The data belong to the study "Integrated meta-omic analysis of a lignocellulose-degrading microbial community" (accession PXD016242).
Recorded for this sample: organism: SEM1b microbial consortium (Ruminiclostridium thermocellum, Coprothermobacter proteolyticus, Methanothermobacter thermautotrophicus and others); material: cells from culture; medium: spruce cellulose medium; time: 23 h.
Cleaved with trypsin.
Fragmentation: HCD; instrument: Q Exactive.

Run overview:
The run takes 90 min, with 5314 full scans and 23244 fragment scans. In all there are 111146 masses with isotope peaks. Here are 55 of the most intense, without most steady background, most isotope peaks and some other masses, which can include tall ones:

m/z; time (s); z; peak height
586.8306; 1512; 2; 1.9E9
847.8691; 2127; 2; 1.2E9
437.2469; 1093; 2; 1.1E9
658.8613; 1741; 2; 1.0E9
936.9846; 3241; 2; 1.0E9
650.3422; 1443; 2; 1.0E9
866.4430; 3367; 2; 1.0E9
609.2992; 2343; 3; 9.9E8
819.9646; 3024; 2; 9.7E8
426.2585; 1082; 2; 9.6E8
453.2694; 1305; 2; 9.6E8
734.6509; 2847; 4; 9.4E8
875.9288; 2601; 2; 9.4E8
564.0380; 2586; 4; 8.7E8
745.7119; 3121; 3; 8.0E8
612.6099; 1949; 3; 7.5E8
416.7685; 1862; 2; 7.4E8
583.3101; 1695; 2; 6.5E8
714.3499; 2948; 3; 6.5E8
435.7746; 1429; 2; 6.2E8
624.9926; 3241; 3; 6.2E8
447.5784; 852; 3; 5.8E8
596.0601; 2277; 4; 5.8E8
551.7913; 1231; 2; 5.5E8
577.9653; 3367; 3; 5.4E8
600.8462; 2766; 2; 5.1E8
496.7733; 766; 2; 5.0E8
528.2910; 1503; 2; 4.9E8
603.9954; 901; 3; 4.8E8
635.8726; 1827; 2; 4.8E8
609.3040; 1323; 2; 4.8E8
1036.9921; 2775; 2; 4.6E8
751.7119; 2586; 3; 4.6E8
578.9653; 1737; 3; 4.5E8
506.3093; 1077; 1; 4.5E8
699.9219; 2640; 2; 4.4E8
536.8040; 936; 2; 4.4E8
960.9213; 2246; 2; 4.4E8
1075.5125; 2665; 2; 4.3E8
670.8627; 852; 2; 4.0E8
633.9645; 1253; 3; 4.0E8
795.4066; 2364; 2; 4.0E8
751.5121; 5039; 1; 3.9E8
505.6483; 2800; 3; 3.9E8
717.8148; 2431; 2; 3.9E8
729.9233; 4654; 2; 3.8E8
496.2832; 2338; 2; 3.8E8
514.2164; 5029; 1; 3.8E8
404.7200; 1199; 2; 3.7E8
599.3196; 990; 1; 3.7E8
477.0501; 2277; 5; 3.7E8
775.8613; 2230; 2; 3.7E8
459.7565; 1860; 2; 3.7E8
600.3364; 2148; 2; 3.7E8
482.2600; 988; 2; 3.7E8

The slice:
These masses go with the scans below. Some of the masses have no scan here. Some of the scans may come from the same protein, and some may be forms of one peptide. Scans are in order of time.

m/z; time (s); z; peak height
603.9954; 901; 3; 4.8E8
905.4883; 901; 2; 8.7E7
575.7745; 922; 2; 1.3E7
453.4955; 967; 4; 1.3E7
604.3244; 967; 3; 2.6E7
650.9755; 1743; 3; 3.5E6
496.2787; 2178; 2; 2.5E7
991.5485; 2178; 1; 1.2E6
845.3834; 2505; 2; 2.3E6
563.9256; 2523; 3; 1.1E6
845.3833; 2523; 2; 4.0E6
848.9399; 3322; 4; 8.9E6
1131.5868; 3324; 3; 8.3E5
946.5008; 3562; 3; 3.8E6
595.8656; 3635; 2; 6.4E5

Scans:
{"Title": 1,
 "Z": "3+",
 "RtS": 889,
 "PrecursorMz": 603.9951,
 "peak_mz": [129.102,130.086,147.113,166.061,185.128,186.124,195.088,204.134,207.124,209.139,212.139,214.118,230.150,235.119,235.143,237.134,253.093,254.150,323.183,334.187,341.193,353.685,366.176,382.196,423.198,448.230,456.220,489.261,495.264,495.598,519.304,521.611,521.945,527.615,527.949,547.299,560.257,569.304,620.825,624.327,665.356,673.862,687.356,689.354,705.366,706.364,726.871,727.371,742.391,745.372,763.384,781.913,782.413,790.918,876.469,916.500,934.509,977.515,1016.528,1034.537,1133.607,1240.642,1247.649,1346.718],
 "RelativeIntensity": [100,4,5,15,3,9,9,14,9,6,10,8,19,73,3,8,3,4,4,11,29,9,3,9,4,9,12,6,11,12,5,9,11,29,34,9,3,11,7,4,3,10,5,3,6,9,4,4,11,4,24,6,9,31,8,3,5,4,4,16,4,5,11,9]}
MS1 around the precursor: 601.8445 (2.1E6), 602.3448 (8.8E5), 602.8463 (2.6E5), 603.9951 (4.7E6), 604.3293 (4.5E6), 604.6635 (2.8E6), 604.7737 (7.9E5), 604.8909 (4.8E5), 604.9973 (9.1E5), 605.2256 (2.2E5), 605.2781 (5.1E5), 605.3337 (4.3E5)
Peaks accounted for: 147.11 = y1, 204.13 = y2, 341.19 = y3, 456.22 = y4, 569.30 = y5, 706.36 = y6, 353.69 = y6 2+, 763.38 = y7, 382.20 = y7 2+, 876.47 = y8, 977.52 = y9, 489.26 = y9 2+, 1034.54 = y10, 1133.61 = y11, 1247.65 = y12, 624.33 = y12 2+, 1346.72 = y13, 673.86 = y13 2+, 742.39 = y14 2+, 495.26 = y14 3+, 790.92 = y15 2+, 527.62 = y15 3+, 230.15 = b2, 934.51 = b9, 129.10 = y1-H2O, 130.09 = y1-NH3, 186.12 = y2-H2O, 323.18 = y3-H2O, 745.37 = y7-H2O, 1016.53 = y10-H2O, 781.91 = y15-H2O 2+, 212.14 = b2-H2O, 916.50 = b9-H2O, 195.09 = internal-GH, 207.12 = internal-PH-CO, 209.14 = internal-HV-CO, 214.12 = internal-VN, 235.12 = internal-PH, 237.13 = internal-HV, 253.09 = internal-DH, 334.19 = internal-PHV, 366.18 = internal-HID, 423.20 = internal-GHID, 448.23 = internal-PHVN, 547.30 = internal-PHVNV, 495.60 = y14 3+ 13C, 527.95 = y15 3+ 13C, 782.41 = y15-H2O 2+ 13C
Sequence: TKPHVNVGTIGHIDHGK (secure)

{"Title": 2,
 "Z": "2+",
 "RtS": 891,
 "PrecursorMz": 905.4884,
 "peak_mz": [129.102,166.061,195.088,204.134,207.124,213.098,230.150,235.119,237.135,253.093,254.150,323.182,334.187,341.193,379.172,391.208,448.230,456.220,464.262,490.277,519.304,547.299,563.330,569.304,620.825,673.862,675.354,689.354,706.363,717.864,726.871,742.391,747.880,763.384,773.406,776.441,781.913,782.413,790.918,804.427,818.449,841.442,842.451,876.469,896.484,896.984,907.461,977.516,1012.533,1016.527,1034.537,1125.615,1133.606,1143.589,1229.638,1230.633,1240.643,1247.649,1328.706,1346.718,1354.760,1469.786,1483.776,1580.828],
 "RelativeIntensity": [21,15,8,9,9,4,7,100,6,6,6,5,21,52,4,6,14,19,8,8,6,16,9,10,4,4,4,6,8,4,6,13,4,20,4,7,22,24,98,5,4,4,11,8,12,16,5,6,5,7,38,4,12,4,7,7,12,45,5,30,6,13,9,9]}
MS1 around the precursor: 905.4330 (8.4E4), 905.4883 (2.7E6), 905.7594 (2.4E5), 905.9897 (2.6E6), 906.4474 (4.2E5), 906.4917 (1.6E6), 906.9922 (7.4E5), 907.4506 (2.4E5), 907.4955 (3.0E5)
Same neutral mass as scan 1, at another charge and at about the same time. Shared peaks include that scan's y9, y10, y11, y12, y13, y13 2+, y14 2+ and y15 2+.
Peaks accounted for: 204.13 = y2, 341.19 = y3, 456.22 = y4, 569.30 = y5, 706.36 = y6, 763.38 = y7, 876.47 = y8, 977.52 = y9, 1034.54 = y10, 1133.61 = y11, 1247.65 = y12, 1346.72 = y13, 673.86 = y13 2+, 1483.78 = y14, 742.39 = y14 2+, 1580.83 = y15, 790.92 = y15 2+, 230.15 = b2, 464.26 = b4, 563.33 = b5, 776.44 = b7, 1354.76 = b13, 1469.79 = b14, 129.10 = y1-H2O, 323.18 = y3-H2O, 1016.53 = y10-H2O, 1229.64 = y12-H2O, 1230.63 = y12-NH3, 1328.71 = y13-H2O, 781.91 = y15-H2O 2+, 896.48 = prec-H2O 2+, 896.98 = prec-NH3 2+, 195.09 = internal-GH, 207.12 = internal-PH-CO, 235.12 = internal-PH, 237.14 = internal-HV, 253.09 = internal-DH, 334.19 = internal-PHV, 448.23 = internal-PHVN, 547.30 = internal-PHVNV, 782.41 = y15-H2O 2+ 13C
Sequence: TKPHVNVGTIGHIDHGK (secure)

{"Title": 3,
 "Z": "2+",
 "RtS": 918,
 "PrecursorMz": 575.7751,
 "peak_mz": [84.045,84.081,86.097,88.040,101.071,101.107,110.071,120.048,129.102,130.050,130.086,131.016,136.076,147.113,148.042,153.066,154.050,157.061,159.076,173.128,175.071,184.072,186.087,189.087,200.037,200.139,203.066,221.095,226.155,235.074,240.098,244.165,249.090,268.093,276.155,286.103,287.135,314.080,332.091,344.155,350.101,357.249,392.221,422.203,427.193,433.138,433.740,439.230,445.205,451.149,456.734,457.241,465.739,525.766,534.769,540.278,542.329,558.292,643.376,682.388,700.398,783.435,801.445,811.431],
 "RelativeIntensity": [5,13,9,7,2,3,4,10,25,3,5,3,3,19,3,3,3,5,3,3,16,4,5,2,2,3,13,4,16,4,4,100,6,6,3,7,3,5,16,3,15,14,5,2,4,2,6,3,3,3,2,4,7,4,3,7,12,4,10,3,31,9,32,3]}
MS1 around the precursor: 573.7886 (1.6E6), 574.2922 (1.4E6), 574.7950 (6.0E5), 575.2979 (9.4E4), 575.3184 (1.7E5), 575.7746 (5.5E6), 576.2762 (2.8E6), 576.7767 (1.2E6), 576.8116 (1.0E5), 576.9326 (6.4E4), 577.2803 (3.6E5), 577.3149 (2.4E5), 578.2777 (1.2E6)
Peaks accounted for: 147.11 = y1, 244.17 = y2, 357.25 = y3, 542.33 = y5, 643.38 = y6, 700.40 = y7, 801.45 = y8, 203.07 = b2, 350.10 = b3, 451.15 = b4, 129.10 = y1-H2O, 130.09 = y1-NH3, 226.16 = y2-H2O, 682.39 = y7-H2O, 783.44 = y8-H2O, 392.22 = y8-H2O 2+, 465.74 = y9-H2O 2+, 286.10 = b3-CH4SO, 332.09 = b3-H2O, 433.14 = b4-H2O, 88.04 = a1, 175.07 = a2, 159.08 = internal-TG, 186.09 = internal-GQ, 221.10 = internal-M[Oxidation]T-CO, 235.07 = internal-SM[Oxidation], 249.09 = internal-M[Oxidation]T, 287.14 = internal-TGQ, 344.16 = internal-GTGQ, 84.05 = immonium Q-NH3, 84.08 = immonium K-NH3, 86.10 = immonium L/I, 101.07 = immonium Q, 101.11 = immonium K
Sequence: DSM[Oxidation]TGTGQLPK (secure)

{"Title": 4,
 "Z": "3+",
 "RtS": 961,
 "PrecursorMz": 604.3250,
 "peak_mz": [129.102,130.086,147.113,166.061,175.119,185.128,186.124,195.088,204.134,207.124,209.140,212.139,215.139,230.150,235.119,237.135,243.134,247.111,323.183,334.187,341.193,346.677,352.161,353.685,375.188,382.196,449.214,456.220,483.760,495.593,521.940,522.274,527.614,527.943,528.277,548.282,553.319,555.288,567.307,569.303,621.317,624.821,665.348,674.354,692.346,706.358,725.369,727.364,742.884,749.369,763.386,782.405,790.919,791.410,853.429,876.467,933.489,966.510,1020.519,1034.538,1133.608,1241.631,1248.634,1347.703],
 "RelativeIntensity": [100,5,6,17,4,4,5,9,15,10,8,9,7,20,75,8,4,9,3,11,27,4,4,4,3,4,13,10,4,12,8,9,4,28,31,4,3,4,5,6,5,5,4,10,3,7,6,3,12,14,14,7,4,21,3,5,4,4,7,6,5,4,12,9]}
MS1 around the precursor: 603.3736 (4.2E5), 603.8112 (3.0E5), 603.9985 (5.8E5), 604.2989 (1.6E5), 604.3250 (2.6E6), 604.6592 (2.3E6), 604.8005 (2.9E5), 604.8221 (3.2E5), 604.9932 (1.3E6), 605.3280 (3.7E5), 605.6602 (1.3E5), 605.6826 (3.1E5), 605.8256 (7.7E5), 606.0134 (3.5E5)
Relative to scan 1, this peptide measures about 0.99 Da heavier. The peaks in common include scan 1's y5, y6, y6 2+, y7, y7 2+, y8, y10 and y11. Shifted by that mass, divided by the ion's charge: scan 1's y12 to 1248.63, y12 2+ to 624.82, y13 to 1347.70, y13 2+ to 674.35, y14 2+ to 742.88.
Peaks accounted for: 147.11 = y1, 204.13 = y2, 341.19 = y3, 456.22 = y4, 569.30 = y5, 706.36 = y6, 353.69 = y6 2+, 763.39 = y7, 382.20 = y7 2+, 876.47 = y8, 1034.54 = y10, 1133.61 = y11, 567.31 = y11 2+, 1248.63 = y12, 624.82 = y12 2+, 1347.70 = y13, 674.35 = y13 2+, 742.88 = y14 2+, 495.59 = y14 3+, 791.41 = y15 2+, 527.94 = y15 3+, 230.15 = b2, 129.10 = y1-H2O, 130.09 = y1-NH3, 186.12 = y2-H2O, 323.18 = y3-H2O, 665.35 = y13-H2O 2+, 782.41 = y15-H2O 2+, 212.14 = b2-H2O, 334.19 = internal-PHV, 352.16 = internal-HVN[Deamidated], 449.21 = internal-PHVN[Deamidated], 548.28 = internal-PHVN[Deamidated]V, 528.28 = y15 3+ 13C
Sequence: TKPHVN[Deamidated]VGTIGHIDHGK (secure)

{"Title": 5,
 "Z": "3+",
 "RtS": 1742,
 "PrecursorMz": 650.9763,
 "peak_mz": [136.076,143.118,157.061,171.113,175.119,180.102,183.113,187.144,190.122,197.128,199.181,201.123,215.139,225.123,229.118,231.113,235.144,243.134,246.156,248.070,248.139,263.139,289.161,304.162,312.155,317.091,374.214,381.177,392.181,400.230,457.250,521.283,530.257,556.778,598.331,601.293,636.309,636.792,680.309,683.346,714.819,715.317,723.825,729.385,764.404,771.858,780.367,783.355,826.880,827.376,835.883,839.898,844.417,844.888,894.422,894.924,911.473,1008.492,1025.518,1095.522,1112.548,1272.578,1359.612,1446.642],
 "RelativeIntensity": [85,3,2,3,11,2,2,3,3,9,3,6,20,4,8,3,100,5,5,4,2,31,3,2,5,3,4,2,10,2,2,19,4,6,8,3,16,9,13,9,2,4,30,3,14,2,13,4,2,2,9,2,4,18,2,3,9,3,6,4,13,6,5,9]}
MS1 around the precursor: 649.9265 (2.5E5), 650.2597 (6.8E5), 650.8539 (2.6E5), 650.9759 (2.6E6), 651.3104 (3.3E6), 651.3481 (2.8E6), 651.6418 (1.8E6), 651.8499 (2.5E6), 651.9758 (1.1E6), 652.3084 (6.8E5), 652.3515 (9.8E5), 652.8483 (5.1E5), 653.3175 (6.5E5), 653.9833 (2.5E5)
Peaks accounted for: 175.12 = y1, 246.16 = y2, 374.21 = y3, 521.28 = y4, 636.31 = y5, 764.40 = y6, 911.47 = y7, 1025.52 = y8, 1112.55 = y9, 556.78 = y9 2+, 1272.58 = y10, 636.79 = y10 2+, 1359.61 = y11, 680.31 = y11 2+, 1446.64 = y12, 723.83 = y12 2+, 780.37 = y13 2+, 844.89 = y14 2+, 894.42 = y15 2+, 263.14 = b2, 392.18 = b3, 1008.49 = y8-NH3, 1095.52 = y9-NH3, 714.82 = y12-H2O 2+, 715.32 = y12-NH3 2+, 771.86 = y13-NH3 2+, 835.88 = y14-H2O 2+, 235.14 = a2, 183.11 = internal-IS-H2O, 201.12 = internal-IS, 215.14 = internal-EI-CO, 225.12 = internal-EI-H2O, 229.12 = internal-VE, 243.13 = internal-EI, 248.07 = internal-SC[Carbamidomethyl], 136.08 = immonium Y, 894.92 = y15 2+ 13C
Sequence: YVEISSC[Carbamidomethyl]SNFKDFQAR (secure)

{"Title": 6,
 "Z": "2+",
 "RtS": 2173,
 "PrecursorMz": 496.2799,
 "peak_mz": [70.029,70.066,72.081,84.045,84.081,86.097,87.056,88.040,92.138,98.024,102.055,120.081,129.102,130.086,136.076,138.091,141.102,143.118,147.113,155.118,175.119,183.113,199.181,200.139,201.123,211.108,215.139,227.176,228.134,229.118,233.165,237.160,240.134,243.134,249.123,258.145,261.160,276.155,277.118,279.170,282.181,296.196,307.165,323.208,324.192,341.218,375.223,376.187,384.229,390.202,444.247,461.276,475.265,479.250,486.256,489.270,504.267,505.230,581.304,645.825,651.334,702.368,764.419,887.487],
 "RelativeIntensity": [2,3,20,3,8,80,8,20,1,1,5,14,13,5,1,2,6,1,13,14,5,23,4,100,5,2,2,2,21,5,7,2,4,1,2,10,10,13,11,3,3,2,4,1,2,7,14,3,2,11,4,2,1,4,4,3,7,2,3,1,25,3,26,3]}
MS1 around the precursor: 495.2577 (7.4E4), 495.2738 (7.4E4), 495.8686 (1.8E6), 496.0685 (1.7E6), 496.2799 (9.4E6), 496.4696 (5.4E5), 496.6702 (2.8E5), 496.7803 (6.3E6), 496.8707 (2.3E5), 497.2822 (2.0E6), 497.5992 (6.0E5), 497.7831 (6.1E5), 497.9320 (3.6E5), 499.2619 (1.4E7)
Peaks accounted for: 147.11 = y1, 276.16 = y2, 375.22 = y3, 504.27 = y4, 651.33 = y5, 764.42 = y6, 228.13 = b2, 341.22 = b3, 129.10 = y1-H2O, 130.09 = y1-NH3, 258.15 = y2-H2O, 486.26 = y4-H2O, 211.11 = b2-NH3, 323.21 = b3-H2O, 324.19 = b3-NH3, 87.06 = a1, 200.14 = a2, 199.18 = internal-LL-CO, 201.12 = internal-EV-CO, 227.18 = internal-LL, 229.12 = internal-EV, 233.17 = internal-LF-CO, 249.12 = internal-FE-CO, 261.16 = internal-LF, 277.12 = internal-FE, 376.19 = internal-FEV, 390.20 = internal-LFE, 489.27 = internal-LFEV, 505.23 = internal-FEVE, 72.08 = immonium V, 84.05 = immonium E-H2O, 84.08 = immonium K-NH3, 86.10 = immonium L/I, 102.06 = immonium E, 120.08 = immonium F
Sequence: NLLFEVEK (secure)

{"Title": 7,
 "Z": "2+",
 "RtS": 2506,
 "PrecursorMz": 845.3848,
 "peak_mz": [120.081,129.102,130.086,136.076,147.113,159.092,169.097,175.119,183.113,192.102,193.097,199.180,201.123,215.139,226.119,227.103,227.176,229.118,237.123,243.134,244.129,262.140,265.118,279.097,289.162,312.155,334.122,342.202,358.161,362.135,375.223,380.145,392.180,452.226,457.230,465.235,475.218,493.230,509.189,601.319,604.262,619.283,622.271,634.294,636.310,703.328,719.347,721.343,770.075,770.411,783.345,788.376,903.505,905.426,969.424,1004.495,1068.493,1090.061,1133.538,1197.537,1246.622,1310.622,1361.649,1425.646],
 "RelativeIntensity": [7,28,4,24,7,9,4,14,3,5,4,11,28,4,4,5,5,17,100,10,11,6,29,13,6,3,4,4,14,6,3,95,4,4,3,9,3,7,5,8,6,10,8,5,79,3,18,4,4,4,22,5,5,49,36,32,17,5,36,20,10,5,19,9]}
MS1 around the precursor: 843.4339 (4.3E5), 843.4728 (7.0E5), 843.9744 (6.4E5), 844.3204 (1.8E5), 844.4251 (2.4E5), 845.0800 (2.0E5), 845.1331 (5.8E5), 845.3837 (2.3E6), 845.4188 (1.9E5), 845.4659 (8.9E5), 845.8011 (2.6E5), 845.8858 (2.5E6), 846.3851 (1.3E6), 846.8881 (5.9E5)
Peaks accounted for: 175.12 = y1, 289.16 = y2, 452.23 = y3, 636.31 = y5, 783.35 = y6, 392.18 = y6 2+, 969.42 = y7, 1068.49 = y8, 1197.54 = y9, 1310.62 = y10, 1425.65 = y11, 265.12 = b2, 380.15 = b3, 493.23 = b4, 622.27 = b5, 721.34 = b6, 619.28 = y5-NH3, 719.35 = y6-CH4SO, 905.43 = y7-CH4SO, 1004.50 = y8-CH4SO, 1133.54 = y9-CH4SO, 1246.62 = y10-CH4SO, 1361.65 = y11-CH4SO, 362.14 = b3-H2O, 475.22 = b4-H2O, 604.26 = b5-H2O, 703.33 = b6-H2O, 237.12 = a2, 465.24 = a4, 201.12 = internal-DI-CO, 215.14 = internal-IE-CO, 229.12 = internal-DI, 243.13 = internal-IE, 279.10 = internal-YD, 334.12 = internal-WM[Oxidation], 342.20 = internal-IEV, 358.16 = internal-DIE, 457.23 = internal-DIEV, 136.08 = immonium Y, 159.09 = immonium W
Sequence: TYDIEVWM[Oxidation]PSYNR (secure)

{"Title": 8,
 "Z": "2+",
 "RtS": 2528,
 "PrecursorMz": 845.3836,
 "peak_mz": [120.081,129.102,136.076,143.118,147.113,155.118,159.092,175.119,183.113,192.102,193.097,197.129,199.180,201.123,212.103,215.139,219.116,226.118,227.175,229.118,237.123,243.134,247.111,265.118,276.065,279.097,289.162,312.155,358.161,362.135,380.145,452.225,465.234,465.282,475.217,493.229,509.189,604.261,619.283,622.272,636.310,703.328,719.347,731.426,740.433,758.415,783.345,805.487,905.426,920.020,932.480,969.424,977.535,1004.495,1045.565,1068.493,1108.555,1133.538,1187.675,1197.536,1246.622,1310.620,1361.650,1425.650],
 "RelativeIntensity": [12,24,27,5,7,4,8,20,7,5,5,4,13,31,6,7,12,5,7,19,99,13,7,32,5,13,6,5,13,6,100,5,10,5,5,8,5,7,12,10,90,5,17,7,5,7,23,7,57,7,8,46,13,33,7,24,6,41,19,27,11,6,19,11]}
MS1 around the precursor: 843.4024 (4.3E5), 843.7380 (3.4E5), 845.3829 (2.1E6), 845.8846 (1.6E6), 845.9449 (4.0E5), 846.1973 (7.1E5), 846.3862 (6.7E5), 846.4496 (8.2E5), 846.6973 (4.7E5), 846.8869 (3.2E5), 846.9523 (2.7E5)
The same precursor as scan 7 and at about the same time. Recurring here: that scan's y3, y5, y6, y7, y8, y9, y10 and y11.
Peaks accounted for: 175.12 = y1, 289.16 = y2, 452.23 = y3, 636.31 = y5, 783.35 = y6, 969.42 = y7, 1068.49 = y8, 1197.54 = y9, 1310.62 = y10, 1425.65 = y11, 265.12 = b2, 380.15 = b3, 493.23 = b4, 622.27 = b5, 619.28 = y5-NH3, 719.35 = y6-CH4SO, 905.43 = y7-CH4SO, 1004.50 = y8-CH4SO, 1133.54 = y9-CH4SO, 1246.62 = y10-CH4SO, 1361.65 = y11-CH4SO, 247.11 = b2-H2O, 362.14 = b3-H2O, 475.22 = b4-H2O, 604.26 = b5-H2O, 703.33 = b6-H2O, 237.12 = a2, 465.23 = a4, 201.12 = internal-DI-CO, 215.14 = internal-IE-CO, 229.12 = internal-DI, 243.13 = internal-IE, 279.10 = internal-YD, 358.16 = internal-DIE, 136.08 = immonium Y, 159.09 = immonium W
Sequence: TYDIEVWM[Oxidation]PSYNR (secure)

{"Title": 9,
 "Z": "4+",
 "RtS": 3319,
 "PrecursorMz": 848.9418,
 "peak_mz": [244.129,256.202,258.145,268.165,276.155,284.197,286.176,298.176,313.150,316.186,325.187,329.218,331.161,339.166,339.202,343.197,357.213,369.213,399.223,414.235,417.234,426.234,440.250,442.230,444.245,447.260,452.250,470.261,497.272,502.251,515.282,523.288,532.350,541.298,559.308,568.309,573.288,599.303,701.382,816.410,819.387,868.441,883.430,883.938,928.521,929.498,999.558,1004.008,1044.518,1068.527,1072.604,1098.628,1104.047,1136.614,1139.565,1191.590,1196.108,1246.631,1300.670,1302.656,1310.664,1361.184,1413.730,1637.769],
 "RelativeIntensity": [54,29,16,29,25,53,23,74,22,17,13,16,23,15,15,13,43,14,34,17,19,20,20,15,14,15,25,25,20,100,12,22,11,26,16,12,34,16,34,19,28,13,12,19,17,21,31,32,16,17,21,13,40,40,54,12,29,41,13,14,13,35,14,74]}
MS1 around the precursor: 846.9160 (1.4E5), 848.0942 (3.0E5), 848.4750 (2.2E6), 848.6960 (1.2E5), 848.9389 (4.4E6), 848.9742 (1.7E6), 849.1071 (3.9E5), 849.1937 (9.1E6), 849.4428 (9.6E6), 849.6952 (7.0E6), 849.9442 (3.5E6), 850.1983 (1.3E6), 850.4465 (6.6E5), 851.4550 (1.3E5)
Peaks accounted for: 276.16 = y2, 502.25 = y4, 573.29 = y5, 701.38 = y6, 816.41 = y7, 929.50 = y8, 1044.52 = y9, 1191.59 = y10, 1637.77 = y14, 819.39 = y14 2+, 883.43 = y15 2+, 1004.01 = y18 2+, 1068.53 = y19 2+, 1104.05 = y20 2+, 1139.57 = y21 2+, 1196.11 = y22 2+, 1246.63 = y23 2+, 1310.66 = y24 2+, 1361.18 = y25 2+, 316.19 = b3, 417.23 = b4, 559.31 = b6, 258.15 = y2-H2O, 298.18 = b3-H2O, 399.22 = b4-H2O, 470.26 = b5-H2O, 541.30 = b6-H2O, 244.13 = internal-DK, 268.17 = internal-LTA-H2O, 286.18 = internal-LTA, 313.15 = internal-TQT-H2O, 325.19 = internal-ITQ-H2O, 331.16 = internal-TQT, 343.20 = internal-ITQ, 357.21 = internal-IDK, 414.24 = internal-AITQ, 426.23 = internal-AKPQ[Deamidated], 444.25 = internal-ITQT, 883.94 = y15 2+ 13C
Sequence: TTLTAAITQTLAAEGLAKPQ[Deamidated]GYFDIDKAPEEK (probable)

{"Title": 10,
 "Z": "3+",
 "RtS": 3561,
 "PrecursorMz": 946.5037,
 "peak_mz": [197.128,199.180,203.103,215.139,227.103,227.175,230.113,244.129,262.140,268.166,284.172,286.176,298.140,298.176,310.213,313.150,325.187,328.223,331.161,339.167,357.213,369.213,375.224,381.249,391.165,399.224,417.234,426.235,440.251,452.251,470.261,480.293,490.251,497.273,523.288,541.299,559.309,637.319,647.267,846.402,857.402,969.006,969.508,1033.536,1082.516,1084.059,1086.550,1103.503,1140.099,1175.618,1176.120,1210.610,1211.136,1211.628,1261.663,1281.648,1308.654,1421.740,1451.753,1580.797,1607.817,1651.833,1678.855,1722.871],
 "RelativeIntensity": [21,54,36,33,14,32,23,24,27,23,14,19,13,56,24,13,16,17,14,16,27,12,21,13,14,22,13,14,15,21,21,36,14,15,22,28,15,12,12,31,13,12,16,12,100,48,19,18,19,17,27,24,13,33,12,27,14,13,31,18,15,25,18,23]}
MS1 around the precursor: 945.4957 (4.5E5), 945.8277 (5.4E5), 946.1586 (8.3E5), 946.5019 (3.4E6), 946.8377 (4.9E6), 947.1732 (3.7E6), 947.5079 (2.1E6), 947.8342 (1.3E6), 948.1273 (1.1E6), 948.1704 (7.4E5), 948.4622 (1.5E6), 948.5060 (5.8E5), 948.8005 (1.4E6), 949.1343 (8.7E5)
Compared with scan 9, the neutral mass is about 555.25 Da lighter. The peaks in common include that scan's b4 and b6. Shifted by that mass, divided by the ion's charge: that scan's y14 to 1082.52 (y9 here), y23 2+ to 969.01 (y18 2+ here).
Peaks accounted for: 262.14 = y2, 375.22 = y3, 490.25 = y4, 637.32 = y5, 857.40 = y7, 1082.52 = y9, 1210.61 = y10, 1281.65 = y11, 1451.75 = y13, 1580.80 = y14, 1651.83 = y15, 1722.87 = y16, 969.01 = y18 2+, 1140.10 = y21 2+, 1175.62 = y22 2+, 1211.14 = y23 2+, 1261.66 = y24 2+, 203.10 = b2, 417.23 = b4, 559.31 = b6, 244.13 = y2-H2O, 357.21 = y3-H2O, 298.18 = b3-H2O, 399.22 = b4-H2O, 470.26 = b5-H2O, 541.30 = b6-H2O, 197.13 = internal-TL-H2O, 215.14 = internal-TL, 230.11 = internal-TQ, 268.17 = internal-LTA-H2O, 286.18 = internal-LTA, 313.15 = internal-TQT-H2O, 331.16 = internal-TQT, 969.51 = y18 2+ 13C, 1176.12 = y22 2+ 13C, 1211.63 = y23 2+ 13C
Sequence: TTLTAAITQTLAAEGLAKPQGYFDIDK (secure)

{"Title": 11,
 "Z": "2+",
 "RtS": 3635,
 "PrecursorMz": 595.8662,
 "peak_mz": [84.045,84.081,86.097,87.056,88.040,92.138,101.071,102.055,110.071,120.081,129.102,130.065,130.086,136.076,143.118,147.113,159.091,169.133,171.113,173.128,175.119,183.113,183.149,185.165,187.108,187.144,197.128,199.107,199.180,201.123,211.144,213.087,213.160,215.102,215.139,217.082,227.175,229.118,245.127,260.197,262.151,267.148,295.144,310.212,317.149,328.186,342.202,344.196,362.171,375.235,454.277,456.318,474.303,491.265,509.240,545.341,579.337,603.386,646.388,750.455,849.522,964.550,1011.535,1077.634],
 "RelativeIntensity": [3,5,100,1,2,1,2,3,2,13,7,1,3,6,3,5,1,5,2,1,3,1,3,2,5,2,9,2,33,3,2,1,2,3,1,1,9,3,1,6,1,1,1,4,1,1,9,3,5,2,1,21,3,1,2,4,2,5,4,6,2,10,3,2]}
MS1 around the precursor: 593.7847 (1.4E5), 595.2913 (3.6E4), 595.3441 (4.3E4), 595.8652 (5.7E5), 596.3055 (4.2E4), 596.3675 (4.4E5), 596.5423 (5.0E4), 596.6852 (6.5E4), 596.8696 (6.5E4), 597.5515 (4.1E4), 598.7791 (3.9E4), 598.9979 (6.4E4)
Peaks accounted for: 147.11 = y1, 260.20 = y2, 456.32 = y4, 603.39 = y5, 750.46 = y6, 849.52 = y7, 964.55 = y8, 1077.63 = y9, 227.18 = b2, 342.20 = b3, 129.10 = y1-H2O, 130.09 = y1-NH3, 199.18 = a2, 169.13 = internal-PV-CO, 185.17 = internal-VI-CO, 187.11 = internal-DV-CO, 197.13 = internal-PV, 201.12 = internal-LD-CO, 213.16 = internal-VI, 215.10 = internal-DV, 229.12 = internal-LD, 245.13 = internal-FP, 267.15 = internal-FF-CO, 295.14 = internal-FF, 310.21 = internal-PVI, 328.19 = internal-LDV, 344.20 = internal-FPV, 362.17 = internal-DVF, 491.27 = internal-VFFP, 509.24 = internal-DVFF, 84.08 = immonium K-NH3, 86.10 = immonium L/I, 88.04 = immonium D, 120.08 = immonium F
Sequence: ILDVFFPVIK (secure)

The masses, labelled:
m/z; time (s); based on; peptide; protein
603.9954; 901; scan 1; TKPHVNVGTIGHIDHGK; tuf
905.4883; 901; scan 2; TKPHVNVGTIGHIDHGK; tuf
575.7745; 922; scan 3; DSM[Oxidation]TGTGQLPK; serS
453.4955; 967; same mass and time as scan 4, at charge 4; TKPHVN[Deamidated]VGTIGHIDHGK; tuf
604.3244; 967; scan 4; TKPHVN[Deamidated]VGTIGHIDHGK; tuf
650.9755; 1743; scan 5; YVEISSC[Carbamidomethyl]SNFKDFQAR; serS
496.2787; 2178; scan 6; NLLFEVEK; serS
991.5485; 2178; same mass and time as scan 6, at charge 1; NLLFEVEK; serS
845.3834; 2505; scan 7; TYDIEVWM[Oxidation]PSYNR; serS
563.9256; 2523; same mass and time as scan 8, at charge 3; TYDIEVWM[Oxidation]PSYNR; serS
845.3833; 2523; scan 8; TYDIEVWM[Oxidation]PSYNR; serS
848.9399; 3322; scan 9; TTLTAAITQTLAAEGLAKPQ[Deamidated]GYFDIDKAPEEK; tuf
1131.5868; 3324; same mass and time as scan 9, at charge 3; TTLTAAITQTLAAEGLAKPQ[Deamidated]GYFDIDKAPEEK; tuf
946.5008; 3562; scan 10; TTLTAAITQTLAAEGLAKPQGYFDIDK; tuf
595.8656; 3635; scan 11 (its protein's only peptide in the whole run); ILDVFFPVIK; atpA (rests on one peptide)

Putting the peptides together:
- Scans 1, 2, 4, 9 and 10: 3 peptides of Elongation factor Tu (tuf, B5Y989, Coprothermobacter proteolyticus). These scans cover residues 9-57 of its 405 residues.
- Scans 3, 5, 6, 7 and 8: 4 peptides of Serine--tRNA ligase (serS, F4LTB8, Tepidanaerobacter acetatoxydans). These scans cover residues 39-46, 202-212 and 334-362 of its 425 residues.